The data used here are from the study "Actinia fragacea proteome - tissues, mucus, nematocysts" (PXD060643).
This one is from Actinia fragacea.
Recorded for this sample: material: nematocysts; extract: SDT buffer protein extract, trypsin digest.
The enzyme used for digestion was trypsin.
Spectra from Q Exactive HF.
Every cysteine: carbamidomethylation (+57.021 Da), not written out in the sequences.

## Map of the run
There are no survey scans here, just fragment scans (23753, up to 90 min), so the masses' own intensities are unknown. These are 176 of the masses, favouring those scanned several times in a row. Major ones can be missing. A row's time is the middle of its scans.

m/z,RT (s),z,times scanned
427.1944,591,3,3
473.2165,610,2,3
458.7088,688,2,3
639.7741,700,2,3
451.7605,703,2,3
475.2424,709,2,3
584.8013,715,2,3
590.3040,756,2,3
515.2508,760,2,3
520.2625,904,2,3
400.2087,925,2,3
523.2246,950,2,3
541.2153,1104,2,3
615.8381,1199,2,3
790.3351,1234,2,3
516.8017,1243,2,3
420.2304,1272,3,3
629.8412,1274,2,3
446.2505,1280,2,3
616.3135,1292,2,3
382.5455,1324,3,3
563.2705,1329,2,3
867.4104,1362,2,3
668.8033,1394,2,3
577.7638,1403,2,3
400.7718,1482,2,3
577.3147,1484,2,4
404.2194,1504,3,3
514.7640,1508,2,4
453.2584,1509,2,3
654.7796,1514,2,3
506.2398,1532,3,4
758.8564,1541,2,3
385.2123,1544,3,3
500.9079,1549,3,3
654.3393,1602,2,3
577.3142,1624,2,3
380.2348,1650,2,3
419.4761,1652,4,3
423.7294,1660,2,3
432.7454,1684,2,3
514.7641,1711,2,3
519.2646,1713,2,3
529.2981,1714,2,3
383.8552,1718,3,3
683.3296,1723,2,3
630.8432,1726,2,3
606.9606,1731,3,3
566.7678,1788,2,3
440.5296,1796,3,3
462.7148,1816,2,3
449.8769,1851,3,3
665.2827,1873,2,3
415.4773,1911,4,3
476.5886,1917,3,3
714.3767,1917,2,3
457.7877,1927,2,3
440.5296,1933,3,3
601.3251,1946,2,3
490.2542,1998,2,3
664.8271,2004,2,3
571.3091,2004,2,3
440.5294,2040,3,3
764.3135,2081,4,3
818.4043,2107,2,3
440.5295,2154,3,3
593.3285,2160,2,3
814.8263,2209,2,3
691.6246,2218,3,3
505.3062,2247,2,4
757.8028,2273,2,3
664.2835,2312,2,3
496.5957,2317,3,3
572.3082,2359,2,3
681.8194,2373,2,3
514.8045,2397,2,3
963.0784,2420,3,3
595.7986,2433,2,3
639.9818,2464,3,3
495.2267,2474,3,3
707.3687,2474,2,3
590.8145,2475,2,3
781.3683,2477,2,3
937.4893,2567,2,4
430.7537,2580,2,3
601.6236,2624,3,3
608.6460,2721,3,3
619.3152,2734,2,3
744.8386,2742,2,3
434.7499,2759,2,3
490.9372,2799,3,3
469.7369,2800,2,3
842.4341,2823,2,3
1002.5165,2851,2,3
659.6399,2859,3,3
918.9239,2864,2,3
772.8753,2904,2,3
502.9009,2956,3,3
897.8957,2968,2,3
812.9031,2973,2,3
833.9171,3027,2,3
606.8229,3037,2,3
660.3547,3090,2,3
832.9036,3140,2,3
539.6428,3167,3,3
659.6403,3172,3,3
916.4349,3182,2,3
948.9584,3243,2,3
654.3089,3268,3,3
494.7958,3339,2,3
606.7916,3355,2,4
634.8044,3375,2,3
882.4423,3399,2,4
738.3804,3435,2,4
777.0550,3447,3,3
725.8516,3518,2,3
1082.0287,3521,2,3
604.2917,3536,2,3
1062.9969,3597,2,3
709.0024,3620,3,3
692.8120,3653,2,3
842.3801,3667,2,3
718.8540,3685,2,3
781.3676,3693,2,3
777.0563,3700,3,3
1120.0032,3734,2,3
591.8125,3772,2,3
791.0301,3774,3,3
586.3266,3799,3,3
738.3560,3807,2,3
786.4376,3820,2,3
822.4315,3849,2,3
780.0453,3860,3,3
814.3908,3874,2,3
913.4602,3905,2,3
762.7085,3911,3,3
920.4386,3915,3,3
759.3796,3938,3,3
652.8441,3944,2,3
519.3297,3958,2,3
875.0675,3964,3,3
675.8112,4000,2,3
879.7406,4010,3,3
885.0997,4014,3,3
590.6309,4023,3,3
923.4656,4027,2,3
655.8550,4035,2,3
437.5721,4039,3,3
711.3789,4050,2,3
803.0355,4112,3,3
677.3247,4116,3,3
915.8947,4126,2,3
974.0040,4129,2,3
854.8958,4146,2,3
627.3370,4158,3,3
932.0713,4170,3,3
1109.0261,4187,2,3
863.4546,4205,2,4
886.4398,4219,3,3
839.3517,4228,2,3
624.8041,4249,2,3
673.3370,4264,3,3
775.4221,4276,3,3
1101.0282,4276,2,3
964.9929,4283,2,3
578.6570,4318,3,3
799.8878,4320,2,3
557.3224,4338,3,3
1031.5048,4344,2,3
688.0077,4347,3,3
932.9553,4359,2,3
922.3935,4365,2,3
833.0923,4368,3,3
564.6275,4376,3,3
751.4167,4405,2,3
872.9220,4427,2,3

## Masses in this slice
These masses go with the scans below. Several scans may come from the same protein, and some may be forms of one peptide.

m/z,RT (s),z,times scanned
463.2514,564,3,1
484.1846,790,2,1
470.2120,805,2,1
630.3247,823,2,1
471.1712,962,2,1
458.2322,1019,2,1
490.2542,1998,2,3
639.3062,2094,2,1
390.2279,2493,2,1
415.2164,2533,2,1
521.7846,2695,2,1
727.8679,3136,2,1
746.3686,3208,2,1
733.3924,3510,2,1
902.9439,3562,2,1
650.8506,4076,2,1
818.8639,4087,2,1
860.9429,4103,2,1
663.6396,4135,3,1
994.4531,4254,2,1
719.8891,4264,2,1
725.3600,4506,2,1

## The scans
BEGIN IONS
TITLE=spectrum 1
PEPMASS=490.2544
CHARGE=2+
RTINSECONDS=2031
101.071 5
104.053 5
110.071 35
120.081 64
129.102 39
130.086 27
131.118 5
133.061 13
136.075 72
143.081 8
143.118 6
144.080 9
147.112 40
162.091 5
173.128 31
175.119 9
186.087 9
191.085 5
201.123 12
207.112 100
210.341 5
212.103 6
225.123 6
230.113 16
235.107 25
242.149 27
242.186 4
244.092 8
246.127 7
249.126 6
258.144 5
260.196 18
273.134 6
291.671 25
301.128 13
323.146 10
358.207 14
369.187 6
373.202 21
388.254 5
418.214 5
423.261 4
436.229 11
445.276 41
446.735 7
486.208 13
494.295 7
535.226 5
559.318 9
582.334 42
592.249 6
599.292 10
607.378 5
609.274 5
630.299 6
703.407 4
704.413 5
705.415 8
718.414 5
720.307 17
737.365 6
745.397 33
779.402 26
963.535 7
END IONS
Fragment annotation: -
Candidates: no peptide assigned

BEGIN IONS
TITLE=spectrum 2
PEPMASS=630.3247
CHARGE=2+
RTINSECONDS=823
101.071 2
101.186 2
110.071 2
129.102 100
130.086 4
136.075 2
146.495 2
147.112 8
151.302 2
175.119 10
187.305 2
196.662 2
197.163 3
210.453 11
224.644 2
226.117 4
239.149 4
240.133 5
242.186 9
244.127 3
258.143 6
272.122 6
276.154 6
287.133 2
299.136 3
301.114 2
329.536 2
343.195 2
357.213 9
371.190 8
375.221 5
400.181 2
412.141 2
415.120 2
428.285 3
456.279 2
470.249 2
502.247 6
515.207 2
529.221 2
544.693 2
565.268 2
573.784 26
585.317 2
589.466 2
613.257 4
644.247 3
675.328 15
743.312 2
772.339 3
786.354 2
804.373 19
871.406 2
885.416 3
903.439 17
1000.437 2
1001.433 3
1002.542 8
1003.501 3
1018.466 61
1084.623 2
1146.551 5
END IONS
Fragment annotation: 129.102 is y1-H2O, 1018.466 is y9, 573.784 is y10++, 804.373 is y7, 903.439 is y8, 675.328 is y6, 357.213 is b3, 242.186 is b2, 147.112 is y1, 276.154 is y2, 258.143 is y2-H2O, 1146.551 is y10, 375.221 is y3, 130.086 is y1-NH3, 885.416 is b8, 244.127 is int. KD, 428.285 is a4, 1001.433 is y9-NH3, 565.268 is y10-NH3++, 585.317 is b5, 301.114 is int. EGN, 400.181 is int. VEGN, 343.195 is int. KDV, 786.354 is y7-H2O, 456.279 is b4
Candidates:
1. IKDVEGNEVEK	0.99

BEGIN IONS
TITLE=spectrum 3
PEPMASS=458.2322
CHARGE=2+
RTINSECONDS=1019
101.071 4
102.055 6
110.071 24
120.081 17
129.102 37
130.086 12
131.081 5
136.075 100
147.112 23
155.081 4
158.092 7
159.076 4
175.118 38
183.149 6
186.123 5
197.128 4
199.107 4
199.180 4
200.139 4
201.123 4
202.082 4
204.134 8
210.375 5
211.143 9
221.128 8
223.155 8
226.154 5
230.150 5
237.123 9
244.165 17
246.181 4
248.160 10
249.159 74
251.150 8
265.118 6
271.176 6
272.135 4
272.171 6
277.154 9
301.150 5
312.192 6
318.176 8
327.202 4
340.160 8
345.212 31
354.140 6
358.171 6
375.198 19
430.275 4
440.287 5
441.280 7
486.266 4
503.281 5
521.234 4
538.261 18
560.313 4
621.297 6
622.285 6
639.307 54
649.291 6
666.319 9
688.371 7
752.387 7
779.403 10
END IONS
Fragment annotation: 136.075 is imm(Y), 249.159 is a2, 639.307 is y6, 129.102 is y1-H2O, 147.112 is y1, 375.198 is y4, 538.261 is y5, 130.086 is y1-NH3, 277.154 is b2, 237.123 is int. TY-CO, 204.134 is y2, 318.176 is y3, 752.387 is y7, 358.171 is y4-NH3, 621.297 is y6-H2O, 622.285 is y6-NH3, 265.118 is int. TY, 186.123 is y2-H2O, 301.150 is y3-NH3, 521.234 is y5-NH3
Candidates:
1. YITYGNGK	0.99

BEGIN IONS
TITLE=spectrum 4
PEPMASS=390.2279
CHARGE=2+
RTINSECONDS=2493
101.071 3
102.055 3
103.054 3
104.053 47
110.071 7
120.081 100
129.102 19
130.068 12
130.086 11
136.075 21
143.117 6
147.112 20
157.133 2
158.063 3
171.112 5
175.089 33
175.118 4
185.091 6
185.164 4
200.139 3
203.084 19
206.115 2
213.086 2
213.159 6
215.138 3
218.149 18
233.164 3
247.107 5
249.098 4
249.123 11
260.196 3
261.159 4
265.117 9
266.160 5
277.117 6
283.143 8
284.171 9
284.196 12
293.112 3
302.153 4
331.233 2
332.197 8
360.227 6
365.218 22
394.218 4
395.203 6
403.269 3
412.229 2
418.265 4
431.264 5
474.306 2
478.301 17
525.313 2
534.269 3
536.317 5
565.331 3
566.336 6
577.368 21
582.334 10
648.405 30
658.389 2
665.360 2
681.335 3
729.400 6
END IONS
Fragment annotation: 120.081 is imm(F), 104.053 is imm(M), 175.089 is a2, 648.405 is y6, 365.218 is y3, 577.368 is y5, 147.112 is y1, 203.084 is b2, 129.102 is y1-H2O, 218.149 is y2, 478.301 is y4, 284.196 is int. AVL, 130.086 is y1-NH3, 332.197 is int. LFA, 213.159 is int. VL, 143.117 is int. AV-CO, 360.227 is int. VLF, 171.112 is int. AV, 431.264 is int. AVLF, 261.159 is int. LF, 302.153 is b3, 185.164 is int. VL-CO, 233.164 is int. LF-CO, 200.139 is y2-H2O
Candidates:
1. MAVLFAK	0.99

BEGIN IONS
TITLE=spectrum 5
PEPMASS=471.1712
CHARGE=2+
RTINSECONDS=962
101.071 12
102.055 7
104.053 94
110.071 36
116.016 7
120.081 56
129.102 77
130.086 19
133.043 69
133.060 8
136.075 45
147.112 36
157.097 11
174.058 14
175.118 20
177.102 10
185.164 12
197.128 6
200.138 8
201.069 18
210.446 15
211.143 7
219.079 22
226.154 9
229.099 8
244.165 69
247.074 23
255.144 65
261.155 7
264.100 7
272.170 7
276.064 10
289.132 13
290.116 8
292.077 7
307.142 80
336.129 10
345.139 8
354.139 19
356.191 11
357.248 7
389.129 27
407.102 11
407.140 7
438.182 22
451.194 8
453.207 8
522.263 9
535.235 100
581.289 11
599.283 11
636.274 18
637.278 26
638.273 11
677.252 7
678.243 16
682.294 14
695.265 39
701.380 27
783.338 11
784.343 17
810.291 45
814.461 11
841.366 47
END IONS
Fragment annotation: 535.235 is y4, 104.053 is imm(M), 307.142 is y2, 129.102 is y1-H2O, 133.043 is imm(C(cam)), 810.291 is y6, 695.265 is y5, 147.112 is y1, 389.129 is int. CPM, 247.074 is b2, 219.079 is a2, 438.182 is y3, 130.086 is y1-NH3, 678.243 is y5-NH3, 289.132 is y2-H2O, 407.102 is b3, 290.116 is y2-NH3
Candidates:
1. MDCPMCK	0.99

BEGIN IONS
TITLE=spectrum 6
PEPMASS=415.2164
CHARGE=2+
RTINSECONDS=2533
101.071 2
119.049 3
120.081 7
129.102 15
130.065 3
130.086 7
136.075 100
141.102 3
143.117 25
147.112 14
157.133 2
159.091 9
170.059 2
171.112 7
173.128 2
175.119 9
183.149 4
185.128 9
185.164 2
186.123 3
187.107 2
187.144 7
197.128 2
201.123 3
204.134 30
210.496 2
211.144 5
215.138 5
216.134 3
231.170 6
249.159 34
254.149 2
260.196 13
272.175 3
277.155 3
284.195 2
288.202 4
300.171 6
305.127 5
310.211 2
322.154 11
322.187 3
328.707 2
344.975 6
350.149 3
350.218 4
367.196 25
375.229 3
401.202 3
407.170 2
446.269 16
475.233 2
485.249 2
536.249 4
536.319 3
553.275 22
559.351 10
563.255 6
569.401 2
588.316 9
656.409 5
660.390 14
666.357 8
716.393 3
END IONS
Fragment annotation: -
Candidates: none found

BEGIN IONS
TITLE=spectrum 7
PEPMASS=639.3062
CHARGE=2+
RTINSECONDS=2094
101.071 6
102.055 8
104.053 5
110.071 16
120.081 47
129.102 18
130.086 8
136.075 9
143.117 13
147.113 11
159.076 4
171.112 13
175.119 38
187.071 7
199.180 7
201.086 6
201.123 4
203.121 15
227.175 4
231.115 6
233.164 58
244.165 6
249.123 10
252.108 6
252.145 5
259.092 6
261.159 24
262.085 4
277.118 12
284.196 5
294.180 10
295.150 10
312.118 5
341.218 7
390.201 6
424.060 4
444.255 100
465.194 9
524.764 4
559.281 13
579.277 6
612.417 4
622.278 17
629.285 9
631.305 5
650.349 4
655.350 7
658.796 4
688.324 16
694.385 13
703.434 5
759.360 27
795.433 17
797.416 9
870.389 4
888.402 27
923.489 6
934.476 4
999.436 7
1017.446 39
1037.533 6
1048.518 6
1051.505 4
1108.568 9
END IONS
Fragment annotation: 444.255 is y4, 233.164 is a2, 120.081 is imm(F), 1017.446 is y9, 175.119 is y1, 888.402 is y8, 759.360 is y7, 261.159 is b2, 688.324 is y6, 559.281 is y5, 277.118 is int. FE, 249.123 is int. FE-CO, 102.055 is imm(E), 999.436 is y9-H2O, 390.201 is b3, 259.092 is int. EE, 201.086 is int. EA, 870.389 is y8-H2O
Candidates:
1. LFEEAEDPATR	0.99

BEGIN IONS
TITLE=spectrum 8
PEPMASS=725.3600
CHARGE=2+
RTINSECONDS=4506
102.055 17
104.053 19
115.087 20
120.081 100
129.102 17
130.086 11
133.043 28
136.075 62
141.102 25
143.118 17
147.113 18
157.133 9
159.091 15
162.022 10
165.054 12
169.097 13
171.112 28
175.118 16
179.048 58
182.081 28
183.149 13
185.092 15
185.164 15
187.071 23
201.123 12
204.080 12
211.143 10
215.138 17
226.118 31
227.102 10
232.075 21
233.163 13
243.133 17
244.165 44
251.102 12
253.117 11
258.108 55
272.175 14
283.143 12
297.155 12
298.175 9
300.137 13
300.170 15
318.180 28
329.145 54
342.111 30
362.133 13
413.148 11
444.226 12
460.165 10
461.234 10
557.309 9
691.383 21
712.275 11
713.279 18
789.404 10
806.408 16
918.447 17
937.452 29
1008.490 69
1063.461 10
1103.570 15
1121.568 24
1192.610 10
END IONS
Fragment annotation: 120.081 is imm(F), 1008.490 is y9, 258.108 is b3, 329.145 is b4, 937.452 is y8, 1121.568 is y10, 187.071 is b2, 691.383 is y6, 104.053 is imm(M), 806.408 is y7, 175.118 is y1, 1103.570 is y10-H2O, 1192.610 is y11
Candidates:
1. DAAAIAMDAINFAR	0.99

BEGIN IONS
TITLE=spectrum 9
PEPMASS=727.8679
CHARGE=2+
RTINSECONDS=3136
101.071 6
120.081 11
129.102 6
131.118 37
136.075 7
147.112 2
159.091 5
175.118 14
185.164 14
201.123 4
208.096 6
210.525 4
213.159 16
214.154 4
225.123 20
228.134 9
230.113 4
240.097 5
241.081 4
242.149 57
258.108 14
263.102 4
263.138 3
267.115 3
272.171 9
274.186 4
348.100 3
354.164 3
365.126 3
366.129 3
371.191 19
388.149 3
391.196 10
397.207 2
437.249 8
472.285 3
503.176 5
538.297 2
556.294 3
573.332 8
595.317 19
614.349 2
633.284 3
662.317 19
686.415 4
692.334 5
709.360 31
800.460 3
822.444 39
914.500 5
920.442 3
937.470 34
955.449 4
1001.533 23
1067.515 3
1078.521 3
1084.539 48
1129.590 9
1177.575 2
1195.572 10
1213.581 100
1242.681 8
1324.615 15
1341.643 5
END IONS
Fragment annotation: 1213.581 is y10, 242.149 is b2, 1084.539 is y9, 822.444 is y7, 937.470 is y8, 709.360 is y6, 225.123 is b2-NH3, 595.317 is y5, 371.191 is b3, 662.317 is y11-H2O++, 1324.615 is y11-NH3, 175.118 is y1, 258.108 is int. QE, 120.081 is imm(F), 1195.572 is y10-H2O, 228.134 is int. LN, 437.249 is y3, 136.075 is imm(Y), 101.071 is imm(Q), 1341.643 is y11, 240.097 is int. QE-H2O, 692.334 is y6-NH3, 263.102 is int. FD, 274.186 is y2, 214.154 is a2, 230.113 is int. QE-CO, 263.138 is int. YV, 920.442 is y8-NH3, 354.164 is b3-NH3, 633.284 is b5, 1067.515 is y9-NH3, 538.297 is y4
Candidates:
1. IQEFDLNGTYVR	0.99

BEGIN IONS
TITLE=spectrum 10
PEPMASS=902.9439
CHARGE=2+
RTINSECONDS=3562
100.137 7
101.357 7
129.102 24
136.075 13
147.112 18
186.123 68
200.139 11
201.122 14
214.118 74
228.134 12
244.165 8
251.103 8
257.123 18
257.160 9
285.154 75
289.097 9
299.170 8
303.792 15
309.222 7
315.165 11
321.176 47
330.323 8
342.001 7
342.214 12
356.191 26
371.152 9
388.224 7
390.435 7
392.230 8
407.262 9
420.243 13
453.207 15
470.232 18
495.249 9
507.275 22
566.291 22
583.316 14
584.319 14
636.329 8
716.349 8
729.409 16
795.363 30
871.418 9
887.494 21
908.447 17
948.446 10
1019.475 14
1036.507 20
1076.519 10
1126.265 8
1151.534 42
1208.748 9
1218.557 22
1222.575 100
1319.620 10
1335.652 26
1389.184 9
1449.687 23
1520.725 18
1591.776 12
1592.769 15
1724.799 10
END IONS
Fragment annotation: 1222.575 is y11, 285.154 is b3, 214.118 is b2, 186.123 is a2, 321.176 is y3, 1151.534 is y10, 795.363 is y7, 1335.652 is y12, 356.191 is b4, 129.102 is y1-H2O, 1449.687 is y13, 507.275 is y5, 566.291 is b6-NH3, 1036.507 is y9, 257.123 is int. AAN, 1520.725 is y14, 147.112 is y1, 470.232 is b5, 908.447 is y8, 1592.769 is y15 isotope, 453.207 is b5-NH3, 1019.475 is y9-NH3, 583.316 is b6, 420.243 is y4, 228.134 is int. NI, 1591.776 is y15, 200.139 is int. NI-CO, 315.165 is int. QSV, 289.097 is int. CQ, 257.160 is a3, 716.349 is y13-H2O++, 299.170 is int. ANI
Candidates:
1. NVAANIADQLCQSVSSK	0.99

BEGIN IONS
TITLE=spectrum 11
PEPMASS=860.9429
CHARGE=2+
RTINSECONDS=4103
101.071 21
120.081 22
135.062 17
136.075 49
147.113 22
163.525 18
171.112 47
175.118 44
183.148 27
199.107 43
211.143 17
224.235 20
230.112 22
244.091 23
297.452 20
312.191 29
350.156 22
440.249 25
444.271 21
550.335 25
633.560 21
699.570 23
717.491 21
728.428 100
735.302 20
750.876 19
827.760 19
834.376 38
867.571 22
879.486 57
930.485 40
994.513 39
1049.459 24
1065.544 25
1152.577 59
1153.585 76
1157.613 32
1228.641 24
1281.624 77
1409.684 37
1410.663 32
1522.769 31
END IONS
Fragment annotation: 1281.624 is y11, 1153.585 is y10 isotope, 1152.577 is y10, 879.486 is y7, 136.075 is imm(Y), 171.112 is a2, 175.118 is y1, 199.107 is b2, 994.513 is y8, 1409.684 is y12, 1522.769 is y13, 312.191 is b3, 183.148 is int. PL-CO, 1065.544 is y9, 440.249 is b4, 550.335 is y4, 101.071 is imm(Q), 211.143 is int. PL
Candidates:
1. TPLQESADSIEYVLR	0.99

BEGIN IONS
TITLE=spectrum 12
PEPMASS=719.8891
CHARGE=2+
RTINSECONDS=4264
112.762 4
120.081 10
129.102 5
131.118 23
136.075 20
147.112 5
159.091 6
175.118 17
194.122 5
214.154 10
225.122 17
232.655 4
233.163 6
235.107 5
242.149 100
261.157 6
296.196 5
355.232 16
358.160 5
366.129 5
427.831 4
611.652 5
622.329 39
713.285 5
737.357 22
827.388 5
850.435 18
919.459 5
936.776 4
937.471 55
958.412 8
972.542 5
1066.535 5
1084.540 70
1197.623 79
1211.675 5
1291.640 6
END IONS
Fragment annotation: 242.149 is b2, 1197.623 is y10, 1084.540 is y9, 937.471 is y8, 622.329 is y5, 737.357 is y6, 136.075 is imm(Y), 850.435 is y7, 225.122 is b2-NH3, 175.118 is y1, 355.232 is b3, 120.081 is imm(F), 214.154 is a2, 261.157 is int. IF, 233.163 is int. IF-CO, 1066.535 is y9-H2O, 919.459 is y8-H2O, 235.107 is int. FS
Candidates:
1. IQIFSLDGNYLR	0.99

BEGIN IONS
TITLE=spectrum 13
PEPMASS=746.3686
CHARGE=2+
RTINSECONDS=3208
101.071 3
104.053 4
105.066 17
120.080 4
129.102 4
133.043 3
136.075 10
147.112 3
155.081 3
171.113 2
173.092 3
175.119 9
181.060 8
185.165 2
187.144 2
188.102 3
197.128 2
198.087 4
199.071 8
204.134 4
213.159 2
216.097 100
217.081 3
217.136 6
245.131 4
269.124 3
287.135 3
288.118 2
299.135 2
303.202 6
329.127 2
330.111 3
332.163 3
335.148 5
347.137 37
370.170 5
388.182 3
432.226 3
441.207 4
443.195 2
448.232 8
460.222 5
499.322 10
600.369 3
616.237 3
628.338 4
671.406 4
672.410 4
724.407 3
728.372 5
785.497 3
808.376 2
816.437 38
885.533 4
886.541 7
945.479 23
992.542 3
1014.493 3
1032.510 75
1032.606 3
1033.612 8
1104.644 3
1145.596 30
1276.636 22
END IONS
Fragment annotation: 216.097 is b2, 1032.510 is y9, 816.437 is y7, 347.137 is b3, 1145.596 is y10, 945.479 is y8, 1276.636 is y11, 175.119 is y1, 199.071 is b2-NH3, 448.232 is y3, 217.136 is int. ML-CO, 335.148 is y2, 728.372 is y6-NH3, 460.222 is b4, 104.053 is imm(M), 245.131 is int. ML, 198.087 is b2-H2O, 330.111 is b3-NH3, 217.081 is int. SE, 432.226 is a4, 1014.493 is y9-H2O, 188.102 is a2, 101.071 is imm(Q), 133.043 is imm(C(cam)), 332.163 is int. MLS, 443.195 is b4-NH3, 288.118 is int. SEA, 329.127 is b3-H2O
Candidates:
1. SQMLSEAPSILCR	0.99
Likely interfering peptide: ATNTAFTLATPVVGK [z=2] - 147.112 is y1, 173.092 is b2, 204.134 is y2, 287.135 is b3, 303.202 is y3, 388.182 is b4, 499.322 is y5, 600.369 is y6, 671.406 is y7, 885.533 is y9, 1032.606 is y10

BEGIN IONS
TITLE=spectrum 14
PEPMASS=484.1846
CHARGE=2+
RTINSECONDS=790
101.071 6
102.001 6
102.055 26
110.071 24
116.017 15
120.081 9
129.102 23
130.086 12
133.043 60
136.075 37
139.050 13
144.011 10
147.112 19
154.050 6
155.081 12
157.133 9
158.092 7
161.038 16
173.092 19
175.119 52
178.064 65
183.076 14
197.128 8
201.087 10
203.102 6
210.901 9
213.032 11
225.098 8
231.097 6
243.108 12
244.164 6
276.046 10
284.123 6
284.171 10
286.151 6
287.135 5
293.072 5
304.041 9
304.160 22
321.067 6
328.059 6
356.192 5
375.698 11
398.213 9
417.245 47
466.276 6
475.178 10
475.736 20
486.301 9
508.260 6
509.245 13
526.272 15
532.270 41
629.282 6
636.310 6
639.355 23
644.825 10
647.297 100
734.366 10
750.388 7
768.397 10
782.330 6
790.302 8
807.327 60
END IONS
Fragment annotation: -
Candidates: unidentified

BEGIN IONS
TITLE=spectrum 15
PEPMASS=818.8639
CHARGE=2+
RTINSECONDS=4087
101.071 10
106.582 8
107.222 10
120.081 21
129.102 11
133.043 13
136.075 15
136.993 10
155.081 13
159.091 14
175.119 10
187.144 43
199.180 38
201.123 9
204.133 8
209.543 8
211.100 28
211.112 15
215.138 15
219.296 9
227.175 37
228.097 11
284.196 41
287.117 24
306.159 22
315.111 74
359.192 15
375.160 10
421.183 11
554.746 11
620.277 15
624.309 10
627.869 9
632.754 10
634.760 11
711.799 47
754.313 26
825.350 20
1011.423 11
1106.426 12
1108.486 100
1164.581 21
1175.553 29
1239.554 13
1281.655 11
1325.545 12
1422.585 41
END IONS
Fragment annotation: 1108.486 is y9, 315.111 is int. PGC, 711.799 is y12++, 187.144 is a2, 1422.585 is y12, 284.196 is a3, 754.313 is y6, 306.159 is y2, 120.081 is imm(F), 825.350 is y7, 215.138 is b2, 159.091 is imm(W), 133.043 is imm(C(cam)), 155.081 is int. PG, 1325.545 is y11, 634.760 is y10++, 1011.423 is y8, 554.746 is y9++, 421.183 is y3, 175.119 is y1
Candidates:
1. TIPGCPWAFADDMR	0.99

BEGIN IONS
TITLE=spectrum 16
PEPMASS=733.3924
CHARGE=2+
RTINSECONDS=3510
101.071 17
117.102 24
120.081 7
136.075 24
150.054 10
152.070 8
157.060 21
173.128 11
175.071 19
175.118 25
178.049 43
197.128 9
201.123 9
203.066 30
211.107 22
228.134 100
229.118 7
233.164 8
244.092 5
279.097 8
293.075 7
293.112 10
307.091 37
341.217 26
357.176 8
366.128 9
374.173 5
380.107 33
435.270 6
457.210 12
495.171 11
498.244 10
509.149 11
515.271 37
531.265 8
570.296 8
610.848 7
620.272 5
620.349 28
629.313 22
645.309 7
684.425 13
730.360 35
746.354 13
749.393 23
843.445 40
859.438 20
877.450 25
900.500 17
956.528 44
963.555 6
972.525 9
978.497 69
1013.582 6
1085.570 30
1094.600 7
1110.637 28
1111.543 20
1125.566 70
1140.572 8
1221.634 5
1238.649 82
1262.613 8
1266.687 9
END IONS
Fragment annotation: 228.134 is b2, 1238.649 is y10, 1125.566 is y9, 978.497 is y8, 620.349 is y5, 341.217 is b3, 877.450 is y7, 175.118 is y1, 749.393 is y6, 211.107 is b2-NH3, 859.438 is y7-H2O, 101.071 is imm(Q), 120.081 is imm(F), 435.270 is y3, 1221.634 is y10-NH3
Candidates:
1. VQLFTQEGQFIR	0.99

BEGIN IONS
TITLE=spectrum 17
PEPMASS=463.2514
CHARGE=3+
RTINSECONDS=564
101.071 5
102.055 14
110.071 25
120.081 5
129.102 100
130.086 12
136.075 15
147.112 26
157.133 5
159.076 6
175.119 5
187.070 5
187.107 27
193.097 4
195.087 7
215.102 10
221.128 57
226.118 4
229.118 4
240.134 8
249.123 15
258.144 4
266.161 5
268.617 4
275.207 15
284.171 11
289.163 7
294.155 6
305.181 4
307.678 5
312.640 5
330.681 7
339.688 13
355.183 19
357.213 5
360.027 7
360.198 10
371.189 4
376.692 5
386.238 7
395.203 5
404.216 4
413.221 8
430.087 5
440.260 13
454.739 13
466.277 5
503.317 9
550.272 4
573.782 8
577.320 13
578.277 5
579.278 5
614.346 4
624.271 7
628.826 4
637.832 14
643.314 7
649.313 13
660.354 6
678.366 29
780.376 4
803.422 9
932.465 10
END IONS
Against scan 2, the neutral mass is about 128.10 Da heavier. Shared peaks include scan 2's b3 and y1. Shifted by that mass, divided by the ion's charge: that scan's y3 to 503.317 (y4 here), y6 to 803.422 (y7 here), y7 to 932.465 (y8 here), y10++ to 637.832 (y11++ here).
Fragment annotation: 129.102 is y1-H2O, 147.112 is y1, 275.207 is y2, 102.055 is imm(E), 637.832 is y11++, 130.086 is y1-NH3, 932.465 is y8, 503.317 is y4, 803.422 is y7, 573.782 is y10++, 386.238 is y3-H2O, 357.213 is b3, 307.678 is y5-H2O++, 628.826 is y11-H2O++, 614.346 is y5-H2O
Candidates:
1. IKDVEGNEVEKK	0.99

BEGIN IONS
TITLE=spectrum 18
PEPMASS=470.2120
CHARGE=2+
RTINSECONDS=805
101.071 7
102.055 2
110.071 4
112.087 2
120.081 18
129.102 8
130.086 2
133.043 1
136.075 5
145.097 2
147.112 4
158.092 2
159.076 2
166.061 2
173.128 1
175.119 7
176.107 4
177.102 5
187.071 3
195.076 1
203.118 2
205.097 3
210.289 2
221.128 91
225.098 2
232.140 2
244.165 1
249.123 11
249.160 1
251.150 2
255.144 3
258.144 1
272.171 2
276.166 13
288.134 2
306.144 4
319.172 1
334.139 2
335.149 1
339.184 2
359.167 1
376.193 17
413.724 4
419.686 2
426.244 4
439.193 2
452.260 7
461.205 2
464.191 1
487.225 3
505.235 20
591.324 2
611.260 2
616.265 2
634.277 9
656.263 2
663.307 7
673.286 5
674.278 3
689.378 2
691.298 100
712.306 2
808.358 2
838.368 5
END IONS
Fragment annotation: 691.298 is y7, 221.128 is a2, 505.235 is y5, 120.081 is imm(F), 376.193 is y4, 249.123 is b2, 634.277 is y6, 175.119 is y1, 177.102 is int. FG-CO, 838.368 is y8, 673.286 is y7-H2O, 306.144 is b3, 205.097 is int. FG, 487.225 is y5-H2O, 674.278 is y7-NH3, 187.071 is int. GE, 102.055 is imm(E), 112.087 is imm(R-NH3), 419.686 is y8++, 288.134 is b3-H2O, 616.265 is y6-H2O, 461.205 is precursor-H2O++, 159.076 is int. GE-CO, 334.139 is int. FGE, 232.140 is y2, 158.092 is y1-NH3, 359.167 is y4-NH3, 319.172 is y3
Candidates:
1. TFGEEGSGR	0.99

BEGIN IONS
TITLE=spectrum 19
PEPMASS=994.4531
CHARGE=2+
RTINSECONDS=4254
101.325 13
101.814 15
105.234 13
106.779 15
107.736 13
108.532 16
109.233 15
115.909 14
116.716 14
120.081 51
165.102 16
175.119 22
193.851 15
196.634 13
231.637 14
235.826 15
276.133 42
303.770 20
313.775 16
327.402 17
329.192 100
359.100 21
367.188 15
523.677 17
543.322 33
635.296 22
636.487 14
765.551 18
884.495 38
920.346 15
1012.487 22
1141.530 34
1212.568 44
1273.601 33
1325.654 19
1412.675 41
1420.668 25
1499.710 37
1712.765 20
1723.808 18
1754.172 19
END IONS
Fragment annotation: 329.192 is y3, 120.081 is imm(F), 276.133 is b2, 884.495 is y8, 1141.530 is y10-NH3, 1273.601 is y11, 543.322 is y5, 1420.668 is y12, 175.119 is y1, 1712.765 is y14
Candidates:
1. FQEYFDNCPLMTIPGR	0.90

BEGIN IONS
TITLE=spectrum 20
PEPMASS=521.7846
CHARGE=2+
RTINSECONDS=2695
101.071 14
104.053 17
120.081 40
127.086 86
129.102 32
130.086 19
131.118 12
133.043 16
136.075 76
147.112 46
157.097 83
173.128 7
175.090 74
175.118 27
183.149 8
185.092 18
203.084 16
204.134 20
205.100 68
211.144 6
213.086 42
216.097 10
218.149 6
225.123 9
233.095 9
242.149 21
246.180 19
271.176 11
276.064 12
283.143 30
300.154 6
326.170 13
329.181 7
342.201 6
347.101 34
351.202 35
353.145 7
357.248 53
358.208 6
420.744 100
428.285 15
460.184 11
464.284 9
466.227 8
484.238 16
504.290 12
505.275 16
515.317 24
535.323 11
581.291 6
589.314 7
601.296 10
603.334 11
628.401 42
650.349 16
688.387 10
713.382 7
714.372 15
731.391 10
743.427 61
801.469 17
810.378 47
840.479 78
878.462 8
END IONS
Fragment annotation: 420.744 is y8++, 840.479 is y8, 175.090 is a2, 743.427 is y7, 357.248 is y3, 147.112 is y1, 628.401 is y6, 129.102 is y1-H2O, 515.317 is y5, 130.086 is y1-NH3, 104.053 is imm(M), 203.084 is b2, 484.238 is int. PDLSA, 428.285 is y4, 326.170 is int. PDL, 581.291 is int. PDLSAP
Candidates:
1. AMPDLSAPIK	0.99
Likely interfering peptide: TMCDALFGK [z=2] - 204.134 is y2, 233.095 is b2, 351.202 is y3, 464.284 is y4, 535.323 is y5, 650.349 is y6, 810.378 is y7

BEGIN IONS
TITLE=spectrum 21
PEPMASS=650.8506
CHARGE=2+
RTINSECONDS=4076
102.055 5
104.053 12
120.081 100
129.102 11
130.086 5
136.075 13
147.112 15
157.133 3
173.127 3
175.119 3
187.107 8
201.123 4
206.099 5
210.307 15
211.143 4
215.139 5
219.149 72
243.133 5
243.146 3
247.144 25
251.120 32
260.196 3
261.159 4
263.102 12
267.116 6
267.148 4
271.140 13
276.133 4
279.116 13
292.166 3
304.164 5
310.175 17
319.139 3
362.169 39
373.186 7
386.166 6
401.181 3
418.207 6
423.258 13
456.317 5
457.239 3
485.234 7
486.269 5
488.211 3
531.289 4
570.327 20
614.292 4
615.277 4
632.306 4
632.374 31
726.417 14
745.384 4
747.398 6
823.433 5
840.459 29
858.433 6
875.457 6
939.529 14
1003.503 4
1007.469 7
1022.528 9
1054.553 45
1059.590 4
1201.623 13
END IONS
Fragment annotation: 120.081 is imm(F), 219.149 is a2, 1054.553 is y9, 362.169 is b3, 840.459 is y7, 247.144 is b2, 570.327 is y4, 310.175 is y2, 147.112 is y1, 939.529 is y8, 726.417 is y6, 271.140 is int. VNG, 1201.623 is y10, 136.075 is imm(Y), 423.258 is y3, 263.102 is int. FD, 129.102 is y1-H2O, 386.166 is int. DVNG, 418.207 is int. NGVF, 130.086 is y1-NH3, 304.164 is int. GVF, 823.433 is y7-NH3, 614.292 is b6-H2O, 261.159 is int. FL, 632.306 is b6, 615.277 is b6-NH3, 292.166 is y2-H2O
Candidates:
1. VFDVNGVFLYK	0.99

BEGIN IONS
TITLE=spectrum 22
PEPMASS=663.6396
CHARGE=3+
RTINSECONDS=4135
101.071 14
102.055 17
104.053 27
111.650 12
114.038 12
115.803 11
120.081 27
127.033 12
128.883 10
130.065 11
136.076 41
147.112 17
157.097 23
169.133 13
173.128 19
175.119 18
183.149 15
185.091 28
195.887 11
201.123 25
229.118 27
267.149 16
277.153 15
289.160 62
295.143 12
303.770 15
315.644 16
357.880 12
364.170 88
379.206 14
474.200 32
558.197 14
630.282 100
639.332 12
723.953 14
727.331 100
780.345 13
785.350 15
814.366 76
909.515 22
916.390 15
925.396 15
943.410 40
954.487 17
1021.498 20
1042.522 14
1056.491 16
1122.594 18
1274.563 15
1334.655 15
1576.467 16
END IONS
Fragment annotation: 727.331 is y6, 630.282 is y5, 364.170 is y6++, 814.366 is y7, 289.160 is y2, 943.410 is y8, 474.200 is b4, 185.091 is int. SP, 229.118 is b2, 104.053 is imm(M), 201.123 is a2, 157.097 is int. SP-CO, 175.119 is y1, 102.055 is imm(E), 315.644 is y5++, 1056.491 is y9, 925.396 is y8-H2O, 785.350 is b7-NH3, 916.390 is b8-NH3, 1274.563 is y11, 101.071 is imm(Q)
Candidates:
1. IDMNLQSMLESPPEDNR	0.99

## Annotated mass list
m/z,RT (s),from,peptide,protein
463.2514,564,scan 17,IKDVEGNEVEKK,E3 ubiquitin-protein ligase TRIM71-like (A0A6P8IS88)
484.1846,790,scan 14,not assigned,-
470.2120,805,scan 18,TFGEEGSGR,a variant or close relative of E3 ubiquitin-protein ligase TRIM71-like (A0A6P8IS88)
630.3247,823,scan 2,IKDVEGNEVEK,E3 ubiquitin-protein ligase TRIM71-like (A0A6P8IS88)
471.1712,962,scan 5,MDCPMCK,E3 ubiquitin-protein ligase TRIM71-like (A0A6P8IS88)
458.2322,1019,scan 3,YITYGNGK,a variant or close relative of E3 ubiquitin-protein ligase TRIM71-like (A0A6P8IS88)
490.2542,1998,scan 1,not assigned,-
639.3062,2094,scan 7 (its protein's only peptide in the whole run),LFEEAEDPATR,Serine/threonine-protein phosphatase 2A 55 kDa regulatory subunit B (A0A6P8I6U5) (rests on one peptide)
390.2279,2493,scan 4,MAVLFAK,Vinculin (A0A6P8HPZ5)
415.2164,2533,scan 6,not assigned,-
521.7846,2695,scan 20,AMPDLSAPIK,Vinculin (A0A6P8HPZ5)
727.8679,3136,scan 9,IQEFDLNGTYVR,E3 ubiquitin-protein ligase TRIM71-like (A0A6P8IS88)
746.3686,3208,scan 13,SQMLSEAPSILCR,E3 ubiquitin-protein ligase TRIM71-like (A0A6P8IS88)
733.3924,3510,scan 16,VQLFTQEGQFIR,E3 ubiquitin-protein ligase TRIM71-like (A0A6P8IS88)
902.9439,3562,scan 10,NVAANIADQLCQSVSSK,LOW QUALITY PROTEIN: signal recognition particle receptor subunit alpha-like isoform X1 (A0A6P8HUK7)
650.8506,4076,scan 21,VFDVNGVFLYK,E3 ubiquitin-protein ligase TRIM71-like (A0A6P8IS88)
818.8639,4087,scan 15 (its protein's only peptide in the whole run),TIPGCPWAFADDMR,BTB/POZ domain-containing protein 19-like (A0A6P8J4R3) (rests on one peptide)
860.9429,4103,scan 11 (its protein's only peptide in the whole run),TPLQESADSIEYVLR,UDP-glucuronosyltransferase 1-2-like isoform X1 (A0A6P8I889) (rests on one peptide)
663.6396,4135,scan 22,IDMNLQSMLESPPEDNR,Vinculin (A0A6P8HPZ5)
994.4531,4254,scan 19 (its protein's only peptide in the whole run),FQEYFDNCPLMTIPGR,RNA helicase (A0A6P8HY08) (rests on one peptide)
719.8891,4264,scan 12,IQIFSLDGNYLR,E3 ubiquitin-protein ligase TRIM71-like (A0A6P8IS88)
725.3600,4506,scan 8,DAAAIAMDAINFAR,LOW QUALITY PROTEIN: signal recognition particle receptor subunit alpha-like isoform X1 (A0A6P8HUK7)

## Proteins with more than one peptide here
- Scans 2, 3, 5, 9, 12, 13, 16, 17, 18 and 21: 10 peptides of E3 ubiquitin-protein ligase TRIM71-like (LOC116303661, A0A6P8IS88, Actinia tenebrosa) or of its close relatives.
- Scans 4, 20 and 22: 3 peptides of Vinculin (LOC116293823, A0A6P8HPZ5, Actinia tenebrosa). These scans cover residues 35-44, 786-802 and 831-837 of its 970 residues.
- Scans 8 and 10: 2 peptides of LOW QUALITY PROTEIN: signal recognition particle receptor subunit alpha-like isoform X1 (LOC116295319, A0A6P8HUK7, Actinia tenebrosa). These scans cover residues 358-374 and 502-515 of its 646 residues.